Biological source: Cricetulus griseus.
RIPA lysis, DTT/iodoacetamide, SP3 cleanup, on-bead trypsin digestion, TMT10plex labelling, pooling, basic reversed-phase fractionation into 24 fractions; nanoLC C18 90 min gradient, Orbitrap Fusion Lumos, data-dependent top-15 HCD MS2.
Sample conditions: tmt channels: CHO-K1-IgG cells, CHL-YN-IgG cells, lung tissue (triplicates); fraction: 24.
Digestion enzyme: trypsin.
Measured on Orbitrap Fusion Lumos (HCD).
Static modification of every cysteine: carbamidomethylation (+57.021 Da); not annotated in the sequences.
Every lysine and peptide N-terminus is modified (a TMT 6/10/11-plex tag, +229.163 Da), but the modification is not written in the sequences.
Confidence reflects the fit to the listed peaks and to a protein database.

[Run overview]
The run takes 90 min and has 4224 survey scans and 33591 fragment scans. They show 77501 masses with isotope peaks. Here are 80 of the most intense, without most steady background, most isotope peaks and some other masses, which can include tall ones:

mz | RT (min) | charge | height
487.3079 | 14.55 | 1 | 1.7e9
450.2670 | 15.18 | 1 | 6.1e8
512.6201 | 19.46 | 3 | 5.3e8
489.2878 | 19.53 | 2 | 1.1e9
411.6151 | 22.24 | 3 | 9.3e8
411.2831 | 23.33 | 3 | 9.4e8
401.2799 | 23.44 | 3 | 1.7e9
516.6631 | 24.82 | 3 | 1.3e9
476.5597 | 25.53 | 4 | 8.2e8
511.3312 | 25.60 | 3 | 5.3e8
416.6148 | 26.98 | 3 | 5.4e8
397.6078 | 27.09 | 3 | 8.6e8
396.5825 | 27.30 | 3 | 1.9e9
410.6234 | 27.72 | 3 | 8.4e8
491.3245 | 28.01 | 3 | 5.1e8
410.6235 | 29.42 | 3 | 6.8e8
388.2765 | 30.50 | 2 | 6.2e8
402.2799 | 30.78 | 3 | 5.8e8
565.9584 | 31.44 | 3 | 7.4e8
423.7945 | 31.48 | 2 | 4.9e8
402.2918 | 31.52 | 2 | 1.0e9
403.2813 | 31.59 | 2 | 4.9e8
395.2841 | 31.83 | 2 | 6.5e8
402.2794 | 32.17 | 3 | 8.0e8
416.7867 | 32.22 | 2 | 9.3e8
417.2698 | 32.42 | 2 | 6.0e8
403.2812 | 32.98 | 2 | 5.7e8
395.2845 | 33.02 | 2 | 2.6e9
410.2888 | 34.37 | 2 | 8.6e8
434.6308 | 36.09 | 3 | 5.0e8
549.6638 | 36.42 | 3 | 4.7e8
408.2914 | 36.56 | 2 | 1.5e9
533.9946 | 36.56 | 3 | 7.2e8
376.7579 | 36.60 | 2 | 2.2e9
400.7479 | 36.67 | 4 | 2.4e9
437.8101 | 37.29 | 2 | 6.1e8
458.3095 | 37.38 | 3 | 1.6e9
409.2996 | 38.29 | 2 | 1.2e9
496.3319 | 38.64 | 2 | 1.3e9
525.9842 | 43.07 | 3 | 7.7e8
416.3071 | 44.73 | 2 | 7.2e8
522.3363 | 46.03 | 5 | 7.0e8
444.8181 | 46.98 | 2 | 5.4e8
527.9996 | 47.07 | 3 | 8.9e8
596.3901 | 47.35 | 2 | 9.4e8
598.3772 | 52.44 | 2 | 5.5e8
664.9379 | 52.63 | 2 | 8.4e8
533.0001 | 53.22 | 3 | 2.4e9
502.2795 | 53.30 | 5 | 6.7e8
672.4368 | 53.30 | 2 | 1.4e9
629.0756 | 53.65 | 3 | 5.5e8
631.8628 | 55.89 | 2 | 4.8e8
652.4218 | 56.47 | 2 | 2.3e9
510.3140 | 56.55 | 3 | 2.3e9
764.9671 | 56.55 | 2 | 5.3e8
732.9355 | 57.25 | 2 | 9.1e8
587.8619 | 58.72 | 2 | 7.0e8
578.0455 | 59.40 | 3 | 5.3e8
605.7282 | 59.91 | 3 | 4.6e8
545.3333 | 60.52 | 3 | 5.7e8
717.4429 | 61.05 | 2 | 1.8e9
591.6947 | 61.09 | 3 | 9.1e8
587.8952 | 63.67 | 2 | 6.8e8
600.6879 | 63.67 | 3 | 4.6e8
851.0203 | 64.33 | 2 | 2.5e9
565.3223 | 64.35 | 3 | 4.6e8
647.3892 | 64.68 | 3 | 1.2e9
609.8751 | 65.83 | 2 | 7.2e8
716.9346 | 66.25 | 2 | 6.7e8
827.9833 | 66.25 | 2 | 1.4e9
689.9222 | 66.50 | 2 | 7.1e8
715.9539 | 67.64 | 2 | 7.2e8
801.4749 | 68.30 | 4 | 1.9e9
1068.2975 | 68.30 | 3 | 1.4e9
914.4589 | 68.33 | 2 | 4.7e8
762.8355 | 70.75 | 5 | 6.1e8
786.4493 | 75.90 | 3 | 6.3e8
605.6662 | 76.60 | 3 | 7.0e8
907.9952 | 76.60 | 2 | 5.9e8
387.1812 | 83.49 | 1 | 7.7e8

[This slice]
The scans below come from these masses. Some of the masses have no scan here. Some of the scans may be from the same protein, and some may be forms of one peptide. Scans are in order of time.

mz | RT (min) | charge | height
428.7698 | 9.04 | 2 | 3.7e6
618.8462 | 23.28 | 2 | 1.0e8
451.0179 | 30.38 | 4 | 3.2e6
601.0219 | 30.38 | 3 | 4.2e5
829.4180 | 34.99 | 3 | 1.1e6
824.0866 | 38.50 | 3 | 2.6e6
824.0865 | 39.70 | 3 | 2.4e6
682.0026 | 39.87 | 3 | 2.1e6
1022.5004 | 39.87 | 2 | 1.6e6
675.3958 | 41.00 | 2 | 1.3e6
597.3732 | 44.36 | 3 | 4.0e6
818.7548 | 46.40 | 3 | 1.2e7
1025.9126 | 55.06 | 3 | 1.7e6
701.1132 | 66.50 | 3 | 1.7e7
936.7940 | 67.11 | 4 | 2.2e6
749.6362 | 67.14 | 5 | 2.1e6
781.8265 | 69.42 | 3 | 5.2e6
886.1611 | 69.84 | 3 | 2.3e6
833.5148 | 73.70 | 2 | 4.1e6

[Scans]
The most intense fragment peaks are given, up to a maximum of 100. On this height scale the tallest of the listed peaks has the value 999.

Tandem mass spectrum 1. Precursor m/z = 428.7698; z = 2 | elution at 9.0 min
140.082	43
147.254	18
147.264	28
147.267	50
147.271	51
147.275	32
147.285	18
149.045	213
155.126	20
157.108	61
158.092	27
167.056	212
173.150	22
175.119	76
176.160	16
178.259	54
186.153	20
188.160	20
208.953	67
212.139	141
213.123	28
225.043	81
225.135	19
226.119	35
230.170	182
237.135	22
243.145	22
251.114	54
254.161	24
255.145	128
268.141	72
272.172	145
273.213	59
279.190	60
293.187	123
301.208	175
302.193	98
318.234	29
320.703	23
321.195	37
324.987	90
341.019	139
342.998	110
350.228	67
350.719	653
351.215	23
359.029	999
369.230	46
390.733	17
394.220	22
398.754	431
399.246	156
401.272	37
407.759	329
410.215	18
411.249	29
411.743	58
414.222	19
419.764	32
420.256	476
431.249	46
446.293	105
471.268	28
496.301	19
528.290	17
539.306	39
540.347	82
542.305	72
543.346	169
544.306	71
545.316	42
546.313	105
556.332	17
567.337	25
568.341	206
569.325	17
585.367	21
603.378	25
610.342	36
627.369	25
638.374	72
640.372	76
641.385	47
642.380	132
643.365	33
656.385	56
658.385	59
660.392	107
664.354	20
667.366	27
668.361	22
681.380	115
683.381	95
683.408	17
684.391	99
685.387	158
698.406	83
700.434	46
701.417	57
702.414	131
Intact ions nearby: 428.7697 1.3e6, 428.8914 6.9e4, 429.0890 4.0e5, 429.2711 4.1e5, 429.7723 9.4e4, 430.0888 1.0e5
Proposed peptide: not identified

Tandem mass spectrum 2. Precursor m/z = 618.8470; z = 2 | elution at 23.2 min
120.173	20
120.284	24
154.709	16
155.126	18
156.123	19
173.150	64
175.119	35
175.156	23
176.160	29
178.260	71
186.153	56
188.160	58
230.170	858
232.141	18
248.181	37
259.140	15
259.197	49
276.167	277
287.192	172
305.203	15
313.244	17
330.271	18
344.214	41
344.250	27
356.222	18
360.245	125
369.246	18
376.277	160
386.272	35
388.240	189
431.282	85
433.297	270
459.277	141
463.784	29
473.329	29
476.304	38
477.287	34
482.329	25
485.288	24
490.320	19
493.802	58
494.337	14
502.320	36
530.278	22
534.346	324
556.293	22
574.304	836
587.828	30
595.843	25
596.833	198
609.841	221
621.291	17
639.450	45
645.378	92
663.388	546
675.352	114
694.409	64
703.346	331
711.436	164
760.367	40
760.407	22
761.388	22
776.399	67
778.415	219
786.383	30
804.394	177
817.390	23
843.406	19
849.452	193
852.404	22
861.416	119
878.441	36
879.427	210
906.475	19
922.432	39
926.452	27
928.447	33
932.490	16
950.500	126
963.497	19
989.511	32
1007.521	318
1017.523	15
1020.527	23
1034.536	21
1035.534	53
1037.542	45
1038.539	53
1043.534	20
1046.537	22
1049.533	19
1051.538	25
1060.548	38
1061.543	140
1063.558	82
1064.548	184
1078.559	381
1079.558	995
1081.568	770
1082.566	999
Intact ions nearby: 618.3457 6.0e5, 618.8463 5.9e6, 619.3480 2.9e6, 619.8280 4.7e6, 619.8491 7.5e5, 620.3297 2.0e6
Proposed peptide: GTADETGK
Chance of being right: 99%
Other possibilities: none
What each peak is: [(376.277, "y1"), (433.297, "y2"), (534.346, "y3"), (663.388, "y4"), (778.415, "y5"), (849.452, "y6"), (950.500, "y7"), (287.192, "b1"), (388.240, "b2"), (459.277, "b3"), (574.304, "b4"), (703.346, "b5"), (804.394, "b6"), (861.416, "b7"), (645.378, "y4-H2O"), (760.407, "y5-H2O"), (761.388, "y5-NH3"), (932.490, "y7-H2O"), (556.293, "b4-H2O"), (786.383, "b6-H2O"), (843.406, "b7-H2O"), (259.197, "a1"), (360.245, "a2"), (431.282, "a3"), (675.352, "a5"), (776.399, "a6"), (609.841, "prec-H2O++"), (230.170, "cleaved tag")]

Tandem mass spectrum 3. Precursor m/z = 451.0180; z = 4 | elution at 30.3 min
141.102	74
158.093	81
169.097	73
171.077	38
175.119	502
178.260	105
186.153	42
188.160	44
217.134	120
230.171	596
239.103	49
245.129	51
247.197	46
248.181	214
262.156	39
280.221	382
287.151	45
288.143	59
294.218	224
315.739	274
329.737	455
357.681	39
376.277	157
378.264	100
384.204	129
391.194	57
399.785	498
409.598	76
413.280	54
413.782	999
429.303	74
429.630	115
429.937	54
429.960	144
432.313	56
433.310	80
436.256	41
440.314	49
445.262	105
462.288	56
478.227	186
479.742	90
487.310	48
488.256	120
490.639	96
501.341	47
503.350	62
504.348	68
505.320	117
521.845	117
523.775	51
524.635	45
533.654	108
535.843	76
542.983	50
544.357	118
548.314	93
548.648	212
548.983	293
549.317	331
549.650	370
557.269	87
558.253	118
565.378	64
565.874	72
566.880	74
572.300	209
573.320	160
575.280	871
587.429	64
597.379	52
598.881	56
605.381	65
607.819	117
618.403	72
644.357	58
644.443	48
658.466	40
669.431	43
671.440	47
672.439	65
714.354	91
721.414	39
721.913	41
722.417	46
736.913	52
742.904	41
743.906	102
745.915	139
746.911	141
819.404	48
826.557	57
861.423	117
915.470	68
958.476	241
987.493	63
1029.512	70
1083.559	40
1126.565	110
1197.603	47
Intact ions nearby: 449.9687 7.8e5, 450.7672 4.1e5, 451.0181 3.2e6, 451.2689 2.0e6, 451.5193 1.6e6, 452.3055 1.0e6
Proposed peptide: KAPAPFRPSSER
Chance of being right: 99%
Other possibilities: none
What each peak is: [(175.119, "y1"), (391.194, "y3"), (478.227, "y4"), (575.280, "y5"), (288.143, "y5++"), (488.256, "y8++"), (523.775, "y9++"), (572.300, "y10++"), (607.819, "y11++"), (587.429, "b1"), (294.218, "b1++"), (658.466, "b2"), (329.737, "b2++"), (378.264, "b3++"), (826.557, "b4"), (413.782, "b4++"), (535.843, "b6++"), (409.598, "b7+++"), (542.983, "b11+++"), (158.093, "y1-NH3"), (557.269, "y5-H2O"), (558.253, "y5-NH3"), (714.354, "y6-NH3"), (357.681, "y6-NH3++"), (861.423, "y7-NH3"), (958.476, "y8-NH3"), (479.742, "y8-NH3++"), (1029.512, "y9-NH3"), (1126.565, "y10-NH3"), (1197.603, "y11-NH3"), (605.381, "b7-NH3++"), (141.102, "internal-AP-CO"), (169.097, "internal-AP"), (217.134, "internal-PF-CO"), (245.129, "internal-PF"), (230.171, "cleaved tag")]

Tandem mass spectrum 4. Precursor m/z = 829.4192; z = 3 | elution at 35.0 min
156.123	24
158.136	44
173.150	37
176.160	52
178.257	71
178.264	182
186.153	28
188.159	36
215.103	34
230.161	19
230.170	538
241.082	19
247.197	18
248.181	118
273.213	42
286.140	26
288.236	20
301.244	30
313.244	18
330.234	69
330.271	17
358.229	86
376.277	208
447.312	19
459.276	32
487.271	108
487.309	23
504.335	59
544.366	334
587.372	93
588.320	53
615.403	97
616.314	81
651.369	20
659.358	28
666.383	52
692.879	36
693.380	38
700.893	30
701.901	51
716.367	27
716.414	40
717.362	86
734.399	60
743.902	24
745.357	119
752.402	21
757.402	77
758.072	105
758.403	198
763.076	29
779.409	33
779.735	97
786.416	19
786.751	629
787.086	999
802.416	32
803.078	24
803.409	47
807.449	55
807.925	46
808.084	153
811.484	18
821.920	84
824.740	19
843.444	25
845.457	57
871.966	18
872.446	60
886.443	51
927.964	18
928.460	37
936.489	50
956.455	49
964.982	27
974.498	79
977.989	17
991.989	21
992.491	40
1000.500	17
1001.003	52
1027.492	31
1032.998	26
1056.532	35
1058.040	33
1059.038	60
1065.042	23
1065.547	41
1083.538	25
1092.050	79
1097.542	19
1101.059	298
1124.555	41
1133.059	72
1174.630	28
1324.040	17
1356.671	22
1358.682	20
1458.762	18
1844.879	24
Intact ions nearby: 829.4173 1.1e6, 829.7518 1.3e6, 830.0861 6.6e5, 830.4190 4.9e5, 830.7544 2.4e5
Proposed peptide: QEEEM(+15.99)QAKEEEM(+15.99)QK
Chance of being right: 90%
Other possibilities: none
What each peak is: [(376.277, "y1"), (504.335, "y2"), (651.369, "y3"), (358.229, "b1"), (487.271, "b2"), (616.314, "b3"), (745.357, "b4"), (487.309, "y2-NH3"), (587.372, "y3-CH4SO"), (716.414, "y4-CH4SO"), (845.457, "y5-CH4SO"), (974.498, "y6-CH4SO"), (956.455, "b6-CH4SO"), (1027.492, "b7-CH4SO"), (716.367, "b8-NH3++"), (330.234, "a1"), (459.276, "a2"), (588.320, "a3"), (717.362, "a4"), (808.084, "prec-CH4SO+++"), (230.170, "cleaved tag")]

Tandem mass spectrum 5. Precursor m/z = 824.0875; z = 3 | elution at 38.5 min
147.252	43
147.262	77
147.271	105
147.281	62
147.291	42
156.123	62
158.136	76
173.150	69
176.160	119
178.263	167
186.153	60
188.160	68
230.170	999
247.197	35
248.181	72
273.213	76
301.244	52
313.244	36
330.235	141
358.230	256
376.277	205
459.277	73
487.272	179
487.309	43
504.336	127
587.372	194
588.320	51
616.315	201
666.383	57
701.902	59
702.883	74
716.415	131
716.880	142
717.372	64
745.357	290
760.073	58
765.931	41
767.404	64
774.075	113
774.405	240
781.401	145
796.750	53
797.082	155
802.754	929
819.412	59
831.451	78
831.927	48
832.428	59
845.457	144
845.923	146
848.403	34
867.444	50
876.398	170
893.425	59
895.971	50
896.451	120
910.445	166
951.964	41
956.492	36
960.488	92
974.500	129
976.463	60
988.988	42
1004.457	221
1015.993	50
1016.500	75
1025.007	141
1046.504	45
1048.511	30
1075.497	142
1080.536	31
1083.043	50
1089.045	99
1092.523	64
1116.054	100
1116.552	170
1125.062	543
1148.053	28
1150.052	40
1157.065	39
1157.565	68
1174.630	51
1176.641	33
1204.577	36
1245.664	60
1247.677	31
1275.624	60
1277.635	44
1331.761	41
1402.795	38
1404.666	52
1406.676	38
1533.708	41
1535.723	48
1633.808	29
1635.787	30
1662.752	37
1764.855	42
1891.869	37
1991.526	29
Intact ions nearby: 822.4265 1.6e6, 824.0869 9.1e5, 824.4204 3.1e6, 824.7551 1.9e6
Compared with scan 4, this peptide measures about 16.00 Da lighter. Recurring here: scan 4's b1, b2, b3, b4, y1 and y2.
Proposed peptide: QEEEMQAKEEEM(+15.99)QK
Chance of being right: 99%
Other possibilities: none
What each peak is: [(376.277, "y1"), (504.336, "y2"), (358.230, "b1"), (487.272, "b2"), (616.315, "b3"), (745.357, "b4"), (876.398, "b5"), (1004.457, "b6"), (1075.497, "b7"), (716.880, "b8++"), (781.401, "b9++"), (845.923, "b10++"), (910.445, "b11++"), (487.309, "y2-NH3"), (587.372, "y3-CH4SO"), (716.415, "y4-CH4SO"), (845.457, "y5-CH4SO"), (974.500, "y6-CH4SO"), (1331.761, "y7-CH4SO"), (1402.795, "y8-CH4SO"), (1048.511, "y13-NH3++"), (330.235, "a1"), (459.277, "a2"), (588.320, "a3"), (848.403, "a5"), (976.463, "a6"), (802.754, "prec-CH4SO+++"), (230.170, "cleaved tag")]

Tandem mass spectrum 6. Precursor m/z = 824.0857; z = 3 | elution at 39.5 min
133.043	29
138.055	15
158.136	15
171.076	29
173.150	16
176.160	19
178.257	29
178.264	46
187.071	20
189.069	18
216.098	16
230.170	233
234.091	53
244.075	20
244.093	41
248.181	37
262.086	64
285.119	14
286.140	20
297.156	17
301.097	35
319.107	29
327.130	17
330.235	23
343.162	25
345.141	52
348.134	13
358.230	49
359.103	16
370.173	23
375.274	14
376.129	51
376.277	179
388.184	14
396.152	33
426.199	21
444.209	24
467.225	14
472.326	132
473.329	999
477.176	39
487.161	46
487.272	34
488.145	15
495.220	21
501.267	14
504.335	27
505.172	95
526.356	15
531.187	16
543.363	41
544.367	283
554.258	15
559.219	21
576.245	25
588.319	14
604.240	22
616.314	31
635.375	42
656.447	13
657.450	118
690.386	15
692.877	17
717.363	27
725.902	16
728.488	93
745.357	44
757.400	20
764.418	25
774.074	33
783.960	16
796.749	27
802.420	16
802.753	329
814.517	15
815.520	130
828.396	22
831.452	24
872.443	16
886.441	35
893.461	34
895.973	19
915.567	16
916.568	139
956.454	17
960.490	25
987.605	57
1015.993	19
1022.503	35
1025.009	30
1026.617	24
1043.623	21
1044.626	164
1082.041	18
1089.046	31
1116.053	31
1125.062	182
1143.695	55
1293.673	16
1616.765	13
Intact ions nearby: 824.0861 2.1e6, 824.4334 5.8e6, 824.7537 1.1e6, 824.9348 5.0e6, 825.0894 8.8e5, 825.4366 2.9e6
Same precursor as scan 5. A modification may sit on another residue here, which would move the fragments between the two sites. Shared peaks include that scan's b1, b2, b3, b4, y1 and y2.
Proposed peptide: QEEEM(+15.99)QAKEEEMQK
Chance of being right: 90%
Other possibilities: none
What each peak is: [(376.277, "y1"), (504.335, "y2"), (635.375, "y3"), (764.418, "y4"), (893.461, "y5"), (1022.503, "y6"), (690.386, "y7++"), (725.902, "y8++"), (358.230, "b1"), (487.272, "b2"), (616.314, "b3"), (745.357, "b4"), (828.396, "b5-CH4SO"), (956.454, "b6-CH4SO"), (330.235, "a1"), (588.319, "a3"), (717.363, "a4"), (802.753, "prec-CH4SO+++"), (230.170, "cleaved tag")]

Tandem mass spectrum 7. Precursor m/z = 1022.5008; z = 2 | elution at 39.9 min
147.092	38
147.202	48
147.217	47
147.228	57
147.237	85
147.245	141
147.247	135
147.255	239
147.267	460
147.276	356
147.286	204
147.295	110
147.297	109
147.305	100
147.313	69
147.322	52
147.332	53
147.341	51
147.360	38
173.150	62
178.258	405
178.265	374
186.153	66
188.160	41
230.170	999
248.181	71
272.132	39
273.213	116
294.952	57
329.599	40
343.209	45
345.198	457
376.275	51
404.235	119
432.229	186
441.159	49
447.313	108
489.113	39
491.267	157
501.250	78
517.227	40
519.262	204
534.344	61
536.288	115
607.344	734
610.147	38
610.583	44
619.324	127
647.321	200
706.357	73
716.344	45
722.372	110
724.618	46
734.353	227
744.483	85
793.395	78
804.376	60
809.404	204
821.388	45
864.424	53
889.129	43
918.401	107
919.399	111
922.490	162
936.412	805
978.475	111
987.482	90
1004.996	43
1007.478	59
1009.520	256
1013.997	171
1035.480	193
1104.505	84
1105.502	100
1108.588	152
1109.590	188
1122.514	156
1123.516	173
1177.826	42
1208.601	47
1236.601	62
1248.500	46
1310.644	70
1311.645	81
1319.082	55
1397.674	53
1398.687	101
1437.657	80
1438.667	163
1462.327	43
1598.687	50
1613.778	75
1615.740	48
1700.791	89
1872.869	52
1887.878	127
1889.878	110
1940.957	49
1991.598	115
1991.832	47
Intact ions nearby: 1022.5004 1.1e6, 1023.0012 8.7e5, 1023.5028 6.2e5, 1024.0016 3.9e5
Proposed peptide: DSSQSSDVSLSDCKA
Chance of being right: 99%
Other possibilities: none
What each peak is: [(447.313, "y2"), (607.344, "y3"), (722.372, "y4"), (809.404, "y5"), (922.490, "y6"), (1009.520, "y7"), (1108.588, "y8"), (1310.644, "y10"), (1397.674, "y11"), (345.198, "b1"), (432.229, "b2"), (519.262, "b3"), (647.321, "b4"), (734.353, "b5"), (821.388, "b6"), (936.412, "b7"), (1035.480, "b8"), (1122.514, "b9"), (1437.657, "b12"), (501.250, "b3-H2O"), (716.344, "b5-H2O"), (918.401, "b7-H2O"), (1104.505, "b9-H2O"), (404.235, "a2"), (491.267, "a3"), (619.324, "a4"), (706.357, "a5"), (793.395, "a6"), (230.170, "cleaved tag"), (919.399, "b7-H2O M+1"), (1105.502, "b9-H2O M+1"), (1109.590, "y8 M+1"), (1123.516, "b9 M+1"), (1311.645, "y10 M+1")]

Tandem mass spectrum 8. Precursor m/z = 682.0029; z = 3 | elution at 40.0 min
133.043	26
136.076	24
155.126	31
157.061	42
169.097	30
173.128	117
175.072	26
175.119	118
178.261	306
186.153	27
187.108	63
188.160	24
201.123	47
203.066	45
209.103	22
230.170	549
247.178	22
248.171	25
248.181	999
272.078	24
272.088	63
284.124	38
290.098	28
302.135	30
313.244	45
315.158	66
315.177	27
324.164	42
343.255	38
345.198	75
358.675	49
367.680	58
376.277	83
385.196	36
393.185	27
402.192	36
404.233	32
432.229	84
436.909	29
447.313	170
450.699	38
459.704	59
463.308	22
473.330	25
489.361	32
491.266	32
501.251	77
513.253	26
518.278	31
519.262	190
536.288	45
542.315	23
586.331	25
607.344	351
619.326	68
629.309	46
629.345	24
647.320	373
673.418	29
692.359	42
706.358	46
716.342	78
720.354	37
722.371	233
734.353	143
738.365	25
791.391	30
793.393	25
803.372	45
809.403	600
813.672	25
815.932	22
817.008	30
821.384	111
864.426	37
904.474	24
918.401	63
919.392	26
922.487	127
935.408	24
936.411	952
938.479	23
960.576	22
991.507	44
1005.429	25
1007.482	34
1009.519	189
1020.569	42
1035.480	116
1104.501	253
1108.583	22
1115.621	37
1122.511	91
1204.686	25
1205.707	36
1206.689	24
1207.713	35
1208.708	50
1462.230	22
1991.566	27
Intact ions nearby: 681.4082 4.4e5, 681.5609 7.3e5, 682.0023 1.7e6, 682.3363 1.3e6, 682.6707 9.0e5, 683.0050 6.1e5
The same neutral mass as scan 7, at another charge and at about the same time. Recurring here: scan 7's b9, y2, y3, y4, y5, y6, y7 and y8.
Proposed peptide: DSSQSSDVSLSDCKA
Chance of being right: 99%
Other possibilities: none
What each peak is: [(447.313, "y2"), (607.344, "y3"), (722.371, "y4"), (809.403, "y5"), (922.487, "y6"), (1009.519, "y7"), (1108.583, "y8"), (345.198, "b1"), (432.229, "b2"), (519.262, "b3"), (647.320, "b4"), (734.353, "b5"), (821.384, "b6"), (936.411, "b7"), (1035.480, "b8"), (1122.511, "b9"), (791.391, "y5-H2O"), (904.474, "y6-H2O"), (991.507, "y7-H2O"), (501.251, "b3-H2O"), (629.309, "b4-H2O"), (716.342, "b5-H2O"), (803.372, "b6-H2O"), (918.401, "b7-H2O"), (919.392, "b7-NH3"), (1104.501, "b9-H2O"), (404.233, "a2"), (491.266, "a3"), (619.326, "a4"), (706.358, "a5"), (793.393, "a6"), (1007.482, "a8"), (157.061, "internal-SS-H2O"), (169.097, "internal-VS-H2O"), (173.128, "internal-SL-CO"), (175.072, "internal-SS"), (187.108, "internal-VS"), (201.123, "internal-SL"), (203.066, "internal-SD"), (272.088, "internal-SSD-H2O"), (284.124, "internal-SDV-H2O"), (290.098, "internal-SSD"), (302.135, "internal-SDV"), (720.354, "internal-SDCK"), (133.043, "imm(C(cam))"), (230.170, "cleaved tag")]

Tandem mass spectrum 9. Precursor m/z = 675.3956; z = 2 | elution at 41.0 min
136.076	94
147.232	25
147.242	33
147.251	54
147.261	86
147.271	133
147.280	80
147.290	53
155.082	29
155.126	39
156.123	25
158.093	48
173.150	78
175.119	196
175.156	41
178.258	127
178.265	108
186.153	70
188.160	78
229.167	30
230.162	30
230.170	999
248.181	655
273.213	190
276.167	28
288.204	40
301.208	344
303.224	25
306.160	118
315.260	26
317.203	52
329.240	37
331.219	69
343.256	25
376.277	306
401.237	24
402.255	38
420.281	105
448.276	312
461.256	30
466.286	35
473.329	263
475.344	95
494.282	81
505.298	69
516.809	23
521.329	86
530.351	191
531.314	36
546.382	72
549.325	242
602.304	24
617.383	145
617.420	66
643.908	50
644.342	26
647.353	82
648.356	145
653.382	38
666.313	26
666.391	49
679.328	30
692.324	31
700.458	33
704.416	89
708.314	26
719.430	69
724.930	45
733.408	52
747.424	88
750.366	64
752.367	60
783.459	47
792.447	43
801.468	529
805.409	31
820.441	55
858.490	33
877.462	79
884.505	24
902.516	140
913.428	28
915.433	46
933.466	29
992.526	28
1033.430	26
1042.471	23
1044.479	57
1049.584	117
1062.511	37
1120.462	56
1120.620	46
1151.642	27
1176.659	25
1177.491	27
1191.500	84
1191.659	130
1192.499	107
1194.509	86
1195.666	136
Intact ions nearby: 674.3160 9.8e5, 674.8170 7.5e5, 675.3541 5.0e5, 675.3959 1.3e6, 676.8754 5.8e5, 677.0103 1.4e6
Proposed peptide: AFTPSSGPK
Chance of being right: 99%
Other possibilities: none
What each peak is: [(376.277, "y1"), (473.329, "y2"), (530.351, "y3"), (617.383, "y4"), (704.416, "y5"), (801.468, "y6"), (401.237, "y6++"), (902.516, "y7"), (1049.584, "y8"), (301.208, "b1"), (448.276, "b2"), (549.325, "b3"), (733.408, "b5"), (820.441, "b6"), (877.462, "b7"), (783.459, "y6-H2O"), (884.505, "y7-H2O"), (531.314, "b3-H2O"), (273.213, "a1"), (420.281, "a2"), (521.329, "a3"), (792.447, "a6"), (666.391, "prec-H2O++"), (230.170, "cleaved tag")]

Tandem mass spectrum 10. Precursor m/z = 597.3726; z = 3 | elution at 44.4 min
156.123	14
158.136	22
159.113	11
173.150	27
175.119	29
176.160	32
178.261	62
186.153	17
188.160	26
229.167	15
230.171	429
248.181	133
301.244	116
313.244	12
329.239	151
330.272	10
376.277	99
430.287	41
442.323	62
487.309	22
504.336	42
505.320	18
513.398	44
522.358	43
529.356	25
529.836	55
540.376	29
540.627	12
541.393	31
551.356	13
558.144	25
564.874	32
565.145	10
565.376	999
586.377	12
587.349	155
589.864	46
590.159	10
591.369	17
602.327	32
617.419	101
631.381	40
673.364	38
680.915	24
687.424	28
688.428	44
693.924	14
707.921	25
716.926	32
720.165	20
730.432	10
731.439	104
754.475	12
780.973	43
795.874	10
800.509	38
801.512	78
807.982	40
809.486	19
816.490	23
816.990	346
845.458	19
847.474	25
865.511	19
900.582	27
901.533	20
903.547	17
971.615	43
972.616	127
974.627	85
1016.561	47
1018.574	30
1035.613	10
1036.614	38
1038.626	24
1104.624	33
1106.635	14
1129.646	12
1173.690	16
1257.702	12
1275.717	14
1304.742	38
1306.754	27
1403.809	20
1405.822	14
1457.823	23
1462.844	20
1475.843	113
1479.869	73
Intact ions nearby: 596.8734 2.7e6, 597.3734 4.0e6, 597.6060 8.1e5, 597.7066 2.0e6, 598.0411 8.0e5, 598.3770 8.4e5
Proposed peptide: VTVGKDDIQK
Chance of being right: 99%
Other possibilities: none
What each peak is: [(376.277, "y1"), (504.336, "y2"), (617.419, "y3"), (847.474, "y5"), (631.381, "y7++"), (680.915, "y8++"), (731.439, "y9++"), (329.239, "b1"), (430.287, "b2"), (529.356, "b3"), (586.377, "b4"), (529.836, "b6++"), (1173.690, "b7"), (587.349, "b7++"), (707.921, "b9++"), (487.309, "y2-NH3"), (301.244, "a1"), (591.369, "prec-H2O+++"), (230.171, "cleaved tag")]

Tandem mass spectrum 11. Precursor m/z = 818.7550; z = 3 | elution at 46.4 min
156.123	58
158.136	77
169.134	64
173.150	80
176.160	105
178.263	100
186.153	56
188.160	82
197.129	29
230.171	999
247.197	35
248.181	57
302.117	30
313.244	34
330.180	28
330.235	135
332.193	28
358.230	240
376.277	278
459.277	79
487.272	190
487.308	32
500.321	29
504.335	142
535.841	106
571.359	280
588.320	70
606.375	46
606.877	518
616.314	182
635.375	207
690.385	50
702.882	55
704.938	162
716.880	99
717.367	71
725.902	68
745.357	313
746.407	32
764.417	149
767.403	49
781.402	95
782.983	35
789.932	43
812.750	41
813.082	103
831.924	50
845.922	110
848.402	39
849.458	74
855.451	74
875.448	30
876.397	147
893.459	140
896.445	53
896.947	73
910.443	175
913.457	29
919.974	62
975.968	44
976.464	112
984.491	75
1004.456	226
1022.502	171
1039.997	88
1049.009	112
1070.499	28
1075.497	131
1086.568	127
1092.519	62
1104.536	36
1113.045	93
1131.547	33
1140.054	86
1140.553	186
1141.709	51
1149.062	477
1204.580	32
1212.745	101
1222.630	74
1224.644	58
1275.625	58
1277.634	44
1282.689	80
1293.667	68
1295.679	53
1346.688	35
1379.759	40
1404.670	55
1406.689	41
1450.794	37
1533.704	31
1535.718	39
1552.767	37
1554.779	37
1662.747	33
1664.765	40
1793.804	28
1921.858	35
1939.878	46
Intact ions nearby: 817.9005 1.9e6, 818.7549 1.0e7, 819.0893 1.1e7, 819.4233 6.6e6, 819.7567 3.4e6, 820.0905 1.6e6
Relative to scan 6, this peptide measures about 15.99 Da lighter. Recurring here: scan 6's y1, y2, y3, y4, y5, y6, y7++ and y8++.
Proposed peptide: QEEEMQAKEEEMQK
Chance of being right: 99%
Other possibilities: none
What each peak is: [(376.277, "y1"), (504.335, "y2"), (635.375, "y3"), (764.417, "y4"), (893.459, "y5"), (1022.502, "y6"), (1379.759, "y7"), (690.385, "y7++"), (1450.794, "y8"), (725.902, "y8++"), (789.932, "y9++"), (855.451, "y10++"), (919.974, "y11++"), (984.491, "y12++"), (1049.009, "y13++"), (358.230, "b1"), (487.272, "b2"), (616.314, "b3"), (745.357, "b4"), (876.397, "b5"), (1004.456, "b6"), (1075.497, "b7"), (716.880, "b8++"), (781.402, "b9++"), (845.922, "b10++"), (910.443, "b11++"), (975.968, "b12++"), (1039.997, "b13++"), (487.308, "y2-NH3"), (746.407, "y4-H2O"), (875.448, "y5-H2O"), (330.235, "a1"), (459.277, "a2"), (588.320, "a3"), (717.367, "a4"), (848.402, "a5"), (976.464, "a6"), (812.750, "prec-H2O+++"), (813.082, "prec-NH3+++"), (230.171, "cleaved tag")]

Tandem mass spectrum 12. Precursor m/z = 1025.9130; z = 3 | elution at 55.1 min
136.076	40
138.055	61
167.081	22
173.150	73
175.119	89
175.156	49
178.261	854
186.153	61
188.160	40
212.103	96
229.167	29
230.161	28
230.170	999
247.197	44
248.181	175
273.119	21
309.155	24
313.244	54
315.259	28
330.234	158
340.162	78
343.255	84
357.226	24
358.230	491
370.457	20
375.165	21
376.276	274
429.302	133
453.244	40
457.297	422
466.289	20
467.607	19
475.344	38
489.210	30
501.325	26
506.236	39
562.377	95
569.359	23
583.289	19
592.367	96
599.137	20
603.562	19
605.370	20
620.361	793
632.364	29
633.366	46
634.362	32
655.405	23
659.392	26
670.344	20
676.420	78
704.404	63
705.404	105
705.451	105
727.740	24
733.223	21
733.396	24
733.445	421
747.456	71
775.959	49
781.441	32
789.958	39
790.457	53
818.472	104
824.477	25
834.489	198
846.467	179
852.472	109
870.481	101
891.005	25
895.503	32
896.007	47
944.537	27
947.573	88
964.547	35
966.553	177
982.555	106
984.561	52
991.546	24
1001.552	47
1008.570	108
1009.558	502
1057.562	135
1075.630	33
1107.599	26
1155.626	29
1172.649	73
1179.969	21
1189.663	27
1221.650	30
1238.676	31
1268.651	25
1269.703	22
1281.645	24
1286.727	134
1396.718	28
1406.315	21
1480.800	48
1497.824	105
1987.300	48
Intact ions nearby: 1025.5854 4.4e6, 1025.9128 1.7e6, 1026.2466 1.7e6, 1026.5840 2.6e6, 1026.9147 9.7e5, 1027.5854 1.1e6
Proposed peptide: QVYIPNYNKPNPNQISANSVK
Chance of being right: 99%
Other possibilities: none
What each peak is: [(376.276, "y1"), (475.344, "y2"), (562.377, "y3"), (676.420, "y4"), (747.456, "y5"), (834.489, "y6"), (947.573, "y7"), (1075.630, "y8"), (1286.727, "y10"), (1497.824, "y12"), (358.230, "b1"), (457.297, "b2"), (620.361, "b3"), (733.445, "b4"), (944.537, "b6"), (1107.599, "b7"), (1221.650, "b8"), (789.958, "b9++"), (895.503, "b11++"), (659.392, "y4-NH3"), (1172.649, "y9-NH3"), (1269.703, "y10-NH3"), (1480.800, "y12-NH3"), (781.441, "b9-NH3++"), (330.234, "a1"), (429.302, "a2"), (592.367, "a3"), (705.451, "a4"), (212.103, "internal-PN"), (273.119, "internal-SAN"), (309.155, "internal-PNP"), (340.162, "internal-PNQ"), (375.165, "internal-PNY"), (453.244, "internal-PNQI"), (489.210, "internal-PNYN"), (569.359, "internal-NKP"), (846.467, "internal-PNYNK"), (136.076, "imm(Y)"), (230.170, "cleaved tag"), (790.457, "b9++ M+1"), (896.007, "b11++ M+1")]

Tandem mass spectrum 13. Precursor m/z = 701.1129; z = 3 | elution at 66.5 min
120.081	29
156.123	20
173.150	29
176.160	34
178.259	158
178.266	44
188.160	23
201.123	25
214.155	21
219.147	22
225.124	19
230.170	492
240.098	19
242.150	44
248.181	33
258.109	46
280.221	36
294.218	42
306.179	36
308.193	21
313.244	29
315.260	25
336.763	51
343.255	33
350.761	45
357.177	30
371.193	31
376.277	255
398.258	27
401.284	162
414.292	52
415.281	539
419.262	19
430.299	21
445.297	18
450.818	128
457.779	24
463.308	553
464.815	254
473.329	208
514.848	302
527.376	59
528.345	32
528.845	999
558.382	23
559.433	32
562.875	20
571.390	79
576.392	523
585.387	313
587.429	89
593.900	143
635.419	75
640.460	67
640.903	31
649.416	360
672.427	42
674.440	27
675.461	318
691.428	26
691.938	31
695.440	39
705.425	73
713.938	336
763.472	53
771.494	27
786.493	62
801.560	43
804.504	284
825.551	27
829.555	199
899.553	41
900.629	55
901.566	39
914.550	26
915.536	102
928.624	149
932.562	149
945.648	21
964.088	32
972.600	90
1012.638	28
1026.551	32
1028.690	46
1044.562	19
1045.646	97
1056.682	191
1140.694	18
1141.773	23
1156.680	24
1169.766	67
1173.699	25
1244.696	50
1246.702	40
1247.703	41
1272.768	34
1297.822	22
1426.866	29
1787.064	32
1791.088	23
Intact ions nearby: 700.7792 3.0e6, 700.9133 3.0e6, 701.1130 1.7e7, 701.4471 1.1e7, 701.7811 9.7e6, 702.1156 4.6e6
Proposed peptide: KLEVQLQEVLSK
Chance of being right: 99%
Other possibilities: none
What each peak is: [(376.277, "y1"), (463.308, "y2"), (576.392, "y3"), (675.461, "y4"), (804.504, "y5"), (932.562, "y6"), (1045.646, "y7"), (1173.699, "y8"), (1272.768, "y9"), (587.429, "b1"), (294.218, "b1++"), (350.761, "b2++"), (829.555, "b3"), (415.281, "b3++"), (928.624, "b4"), (464.815, "b4++"), (1056.682, "b5"), (528.845, "b5++"), (1169.766, "b6"), (585.387, "b6++"), (1297.822, "b7"), (649.416, "b7++"), (1426.866, "b8"), (713.938, "b8++"), (763.472, "b9++"), (445.297, "y2-H2O"), (558.382, "y3-H2O"), (786.493, "y5-H2O"), (914.550, "y6-H2O"), (915.536, "y6-NH3"), (457.779, "y6-H2O++"), (1156.680, "y8-NH3"), (640.903, "b7-NH3++"), (705.425, "b8-NH3++"), (559.433, "a1"), (801.560, "a3"), (900.629, "a4"), (1028.690, "a5"), (1141.773, "a6"), (695.440, "prec-NH3+++"), (201.123, "internal-LS"), (214.155, "internal-QL-CO"), (240.098, "internal-QE-H2O"), (242.150, "internal-QL"), (258.109, "internal-QE"), (357.177, "internal-EVQ"), (371.193, "internal-LQE"), (230.170, "cleaved tag")]

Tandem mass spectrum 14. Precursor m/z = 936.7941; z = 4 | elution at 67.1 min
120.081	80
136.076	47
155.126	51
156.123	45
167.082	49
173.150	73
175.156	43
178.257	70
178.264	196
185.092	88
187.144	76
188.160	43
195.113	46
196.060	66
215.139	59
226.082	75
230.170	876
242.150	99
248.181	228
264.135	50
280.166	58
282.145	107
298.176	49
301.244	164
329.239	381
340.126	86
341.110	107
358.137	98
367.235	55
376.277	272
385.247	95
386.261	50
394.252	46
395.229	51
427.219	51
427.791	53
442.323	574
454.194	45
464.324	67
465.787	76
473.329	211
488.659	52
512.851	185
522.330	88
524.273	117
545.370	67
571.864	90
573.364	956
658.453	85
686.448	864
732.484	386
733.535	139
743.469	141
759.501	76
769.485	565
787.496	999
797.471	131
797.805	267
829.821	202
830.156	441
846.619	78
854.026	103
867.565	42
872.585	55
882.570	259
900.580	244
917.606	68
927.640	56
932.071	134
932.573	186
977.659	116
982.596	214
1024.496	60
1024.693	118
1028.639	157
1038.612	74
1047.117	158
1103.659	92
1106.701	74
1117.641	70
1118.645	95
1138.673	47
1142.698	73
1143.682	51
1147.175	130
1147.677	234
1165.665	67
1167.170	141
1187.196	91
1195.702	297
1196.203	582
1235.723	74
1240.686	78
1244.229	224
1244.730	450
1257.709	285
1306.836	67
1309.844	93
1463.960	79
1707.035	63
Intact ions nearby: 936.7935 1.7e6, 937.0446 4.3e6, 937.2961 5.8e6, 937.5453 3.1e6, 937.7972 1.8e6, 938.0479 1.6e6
Proposed peptide: VLMLTLQNDPPSLETGVQDKEMLKK
Chance of being right: 99%
Other possibilities: none
What each peak is: [(376.277, "y1"), (733.535, "y2"), (846.619, "y3"), (977.659, "y4"), (1106.701, "y5"), (1463.960, "y6"), (732.484, "y6++"), (488.659, "y6+++"), (1707.035, "y8"), (854.026, "y8++"), (932.071, "y10++"), (982.596, "y11++"), (1047.117, "y12++"), (1103.659, "y13++"), (1147.175, "y14++"), (1195.702, "y15++"), (797.471, "y15+++"), (1244.229, "y16++"), (829.821, "y16+++"), (329.239, "b1"), (442.323, "b2"), (573.364, "b3"), (686.448, "b4"), (787.496, "b5"), (900.580, "b6"), (1028.639, "b7"), (1257.709, "b9"), (1038.612, "y12-NH3++"), (1187.196, "y15-NH3++"), (1235.723, "y16-NH3++"), (769.485, "b5-H2O"), (882.570, "b6-H2O"), (1240.686, "b9-NH3"), (301.244, "a1"), (545.370, "a3"), (658.453, "a4"), (759.501, "a5"), (872.585, "a6"), (167.082, "internal-PS-H2O"), (185.092, "internal-PS"), (187.144, "internal-LT-CO"), (195.113, "internal-PP"), (215.139, "internal-LT"), (242.150, "internal-LQ"), (264.135, "internal-PPS-H2O"), (280.166, "internal-PSL-H2O"), (282.145, "internal-PPS"), (298.176, "internal-PSL"), (358.137, "internal-QND"), (395.229, "internal-PPSL"), (427.219, "internal-PSLE"), (524.273, "internal-PPSLE"), (230.170, "cleaved tag"), (797.805, "y15+++ M+1"), (830.156, "y16+++ M+1"), (932.573, "y10++ M+1"), (1147.677, "y14++ M+1"), (1196.203, "y15++ M+1"), (1244.730, "y16++ M+1")]

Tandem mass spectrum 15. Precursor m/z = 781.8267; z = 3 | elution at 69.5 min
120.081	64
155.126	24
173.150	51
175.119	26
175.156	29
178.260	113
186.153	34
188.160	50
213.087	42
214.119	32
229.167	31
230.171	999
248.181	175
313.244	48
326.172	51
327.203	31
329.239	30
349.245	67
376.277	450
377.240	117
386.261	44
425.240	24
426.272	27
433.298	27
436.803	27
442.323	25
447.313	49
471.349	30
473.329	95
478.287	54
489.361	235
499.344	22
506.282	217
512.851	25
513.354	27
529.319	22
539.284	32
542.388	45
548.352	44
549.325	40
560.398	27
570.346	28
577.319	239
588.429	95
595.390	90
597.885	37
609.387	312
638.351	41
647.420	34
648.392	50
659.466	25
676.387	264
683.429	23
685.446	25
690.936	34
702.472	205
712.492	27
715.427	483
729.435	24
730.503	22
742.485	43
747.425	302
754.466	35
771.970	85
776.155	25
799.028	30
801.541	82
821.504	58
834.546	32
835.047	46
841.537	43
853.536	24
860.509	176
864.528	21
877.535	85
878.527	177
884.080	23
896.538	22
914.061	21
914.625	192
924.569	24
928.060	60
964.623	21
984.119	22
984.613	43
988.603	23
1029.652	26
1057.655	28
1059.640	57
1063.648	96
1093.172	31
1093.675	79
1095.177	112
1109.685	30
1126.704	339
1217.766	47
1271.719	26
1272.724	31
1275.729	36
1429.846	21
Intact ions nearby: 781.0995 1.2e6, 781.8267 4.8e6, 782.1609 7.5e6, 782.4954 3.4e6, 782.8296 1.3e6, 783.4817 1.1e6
Proposed peptide: FEAVALKPDLVNVIK
Chance of being right: 99%
Other possibilities: none
What each peak is: [(376.277, "y1"), (489.361, "y2"), (588.429, "y3"), (702.472, "y4"), (801.541, "y5"), (914.625, "y6"), (1029.652, "y7"), (1126.704, "y8"), (742.485, "y9++"), (799.028, "y10++"), (834.546, "y11++"), (884.080, "y12++"), (984.119, "y14++"), (377.240, "b1"), (506.282, "b2"), (577.319, "b3"), (676.387, "b4"), (747.425, "b5"), (860.509, "b6"), (1217.766, "b7"), (609.387, "b7++"), (1429.846, "b9"), (715.427, "b9++"), (771.970, "b10++"), (821.504, "b11++"), (878.527, "b12++"), (928.060, "b13++"), (471.349, "y2-H2O"), (685.446, "y4-NH3"), (1109.685, "y8-NH3"), (349.245, "a1"), (478.287, "a2"), (549.325, "a3"), (648.392, "a4"), (776.155, "prec-NH3+++"), (213.087, "internal-PD"), (214.119, "internal-VN"), (326.172, "internal-PDL"), (327.203, "internal-LVN"), (425.240, "internal-PDLV"), (426.272, "internal-LVNV"), (539.284, "internal-PDLVN"), (542.388, "internal-ALK"), (570.346, "internal-KPD"), (638.351, "internal-PDLVNV"), (683.429, "internal-LKPD"), (120.081, "imm(F)"), (230.171, "cleaved tag"), (835.047, "y11++ M+1"), (984.613, "y14++ M+1")]

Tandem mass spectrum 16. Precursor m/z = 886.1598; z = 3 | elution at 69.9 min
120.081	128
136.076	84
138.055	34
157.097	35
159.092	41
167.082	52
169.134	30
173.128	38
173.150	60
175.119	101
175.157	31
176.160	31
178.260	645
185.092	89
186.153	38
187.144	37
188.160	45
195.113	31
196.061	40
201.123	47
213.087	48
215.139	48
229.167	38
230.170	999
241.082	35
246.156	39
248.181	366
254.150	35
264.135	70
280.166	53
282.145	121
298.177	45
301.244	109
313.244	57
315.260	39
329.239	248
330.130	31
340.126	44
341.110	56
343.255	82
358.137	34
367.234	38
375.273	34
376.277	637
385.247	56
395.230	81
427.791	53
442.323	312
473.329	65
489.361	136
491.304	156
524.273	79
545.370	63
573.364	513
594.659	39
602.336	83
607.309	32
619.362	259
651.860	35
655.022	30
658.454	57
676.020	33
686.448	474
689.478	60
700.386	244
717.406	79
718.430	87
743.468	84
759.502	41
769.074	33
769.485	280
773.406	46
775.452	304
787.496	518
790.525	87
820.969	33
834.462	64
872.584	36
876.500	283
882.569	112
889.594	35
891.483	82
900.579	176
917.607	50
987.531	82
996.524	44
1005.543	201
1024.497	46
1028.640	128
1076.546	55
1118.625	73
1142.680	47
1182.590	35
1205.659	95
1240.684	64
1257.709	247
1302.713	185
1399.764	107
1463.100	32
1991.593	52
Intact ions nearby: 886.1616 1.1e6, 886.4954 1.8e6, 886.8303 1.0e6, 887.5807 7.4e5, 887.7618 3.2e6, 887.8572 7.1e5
Relative to scan 14, the neutral mass is about 1087.69 Da lighter. Shared peaks include scan 14's b2, b3, b4, b5, b6, b7, b9 and y1. Moved by the same mass, divided by the ion's charge: that scan's y15++ to 651.860 (y10++ here), y16++ to 700.386 (y11++ here).
Proposed peptide: VLMLTLQNDPPSLETGVQDK
Chance of being right: 99%
Other possibilities: none
What each peak is: [(376.277, "y1"), (491.304, "y2"), (246.156, "y2++"), (619.362, "y3"), (718.430, "y4"), (775.452, "y5"), (876.500, "y6"), (1005.543, "y7"), (1118.625, "y8"), (1205.659, "y9"), (1302.713, "y10"), (651.860, "y10++"), (1399.764, "y11"), (700.386, "y11++"), (329.239, "b1"), (442.323, "b2"), (573.364, "b3"), (686.448, "b4"), (787.496, "b5"), (900.579, "b6"), (1028.640, "b7"), (1142.680, "b8"), (1257.709, "b9"), (602.336, "y3-NH3"), (987.531, "y7-H2O"), (769.485, "b5-H2O"), (882.569, "b6-H2O"), (1240.684, "b9-NH3"), (301.244, "a1"), (545.370, "a3"), (658.454, "a4"), (759.502, "a5"), (872.584, "a6"), (157.097, "internal-GV"), (167.082, "internal-PS-H2O"), (173.128, "internal-SL-CO"), (185.092, "internal-PS"), (187.144, "internal-LT-CO"), (195.113, "internal-PP"), (201.123, "internal-SL"), (213.087, "internal-DP"), (215.139, "internal-LT"), (264.135, "internal-PPS-H2O"), (280.166, "internal-PSL-H2O"), (282.145, "internal-PPS"), (298.177, "internal-PSL"), (358.137, "internal-QND"), (395.230, "internal-PPSL"), (524.273, "internal-PPSLE"), (230.170, "cleaved tag")]

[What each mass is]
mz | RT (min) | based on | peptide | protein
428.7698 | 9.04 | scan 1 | no label | -
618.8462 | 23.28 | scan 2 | GTADETGK | Ap2m1
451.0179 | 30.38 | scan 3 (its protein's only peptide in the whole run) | KAPAPFRPSSER | Tnks1bp1 (rests on one peptide)
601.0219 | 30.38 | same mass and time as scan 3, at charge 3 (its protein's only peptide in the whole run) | KAPAPFRPSSER | Tnks1bp1 (rests on one peptide)
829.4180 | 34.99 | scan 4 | QEEEM(+15.99)QAKEEEM(+15.99)QK | Centrosomal protein 20 (A0A061IK64)
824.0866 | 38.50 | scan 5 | QEEEMQAKEEEM(+15.99)QK | Centrosomal protein 20 (A0A061IK64)
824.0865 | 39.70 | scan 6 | QEEEM(+15.99)QAKEEEMQK | Centrosomal protein 20 (A0A061IK64)
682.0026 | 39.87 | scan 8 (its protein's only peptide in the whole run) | DSSQSSDVSLSDCKA | Ig-like domain-containing protein (A0A8C2LBJ2) (rests on one peptide)
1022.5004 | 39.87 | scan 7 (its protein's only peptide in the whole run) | DSSQSSDVSLSDCKA | Ig-like domain-containing protein (A0A8C2LBJ2) (rests on one peptide)
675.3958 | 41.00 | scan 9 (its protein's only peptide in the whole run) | AFTPSSGPK | Pepd (rests on one peptide)
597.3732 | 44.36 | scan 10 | VTVGKDDIQK | Centrosomal protein 20 (A0A061IK64)
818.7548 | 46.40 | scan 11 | QEEEMQAKEEEMQK | Centrosomal protein 20 (A0A061IK64)
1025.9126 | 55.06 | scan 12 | QVYIPNYNKPNPNQISANSVK | Metastasis-associated protein MTA1 (A0A061I3P8)
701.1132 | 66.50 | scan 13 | KLEVQLQEVLSK | Centrosomal protein 20 (A0A061IK64)
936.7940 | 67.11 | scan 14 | VLMLTLQNDPPSLETGVQDKEMLKK | Oxsr1
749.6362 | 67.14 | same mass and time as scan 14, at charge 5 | VLMLTLQNDPPSLETGVQDKEMLKK | Oxsr1
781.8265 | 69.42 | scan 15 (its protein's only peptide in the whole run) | FEAVALKPDLVNVIK | DNA polymerase (A0A061HZJ2) (rests on one peptide)
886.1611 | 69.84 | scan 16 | VLMLTLQNDPPSLETGVQDK | Oxsr1
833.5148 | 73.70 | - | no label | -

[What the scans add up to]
- Scans 4, 5, 6, 10, 11 and 13: 3 peptides of Centrosomal protein 20 (H671_1g2067, A0A061IK64). These scans cover residues 305-314, 1093-1106 and 1499-1510 of its 2224 residues.
- Scans 14 and 16: 2 peptides of Serine/threonine-protein kinase OSR1 (Oxsr1, A0A8C2QJ34). These scans cover residues 235-259 of its 527 residues.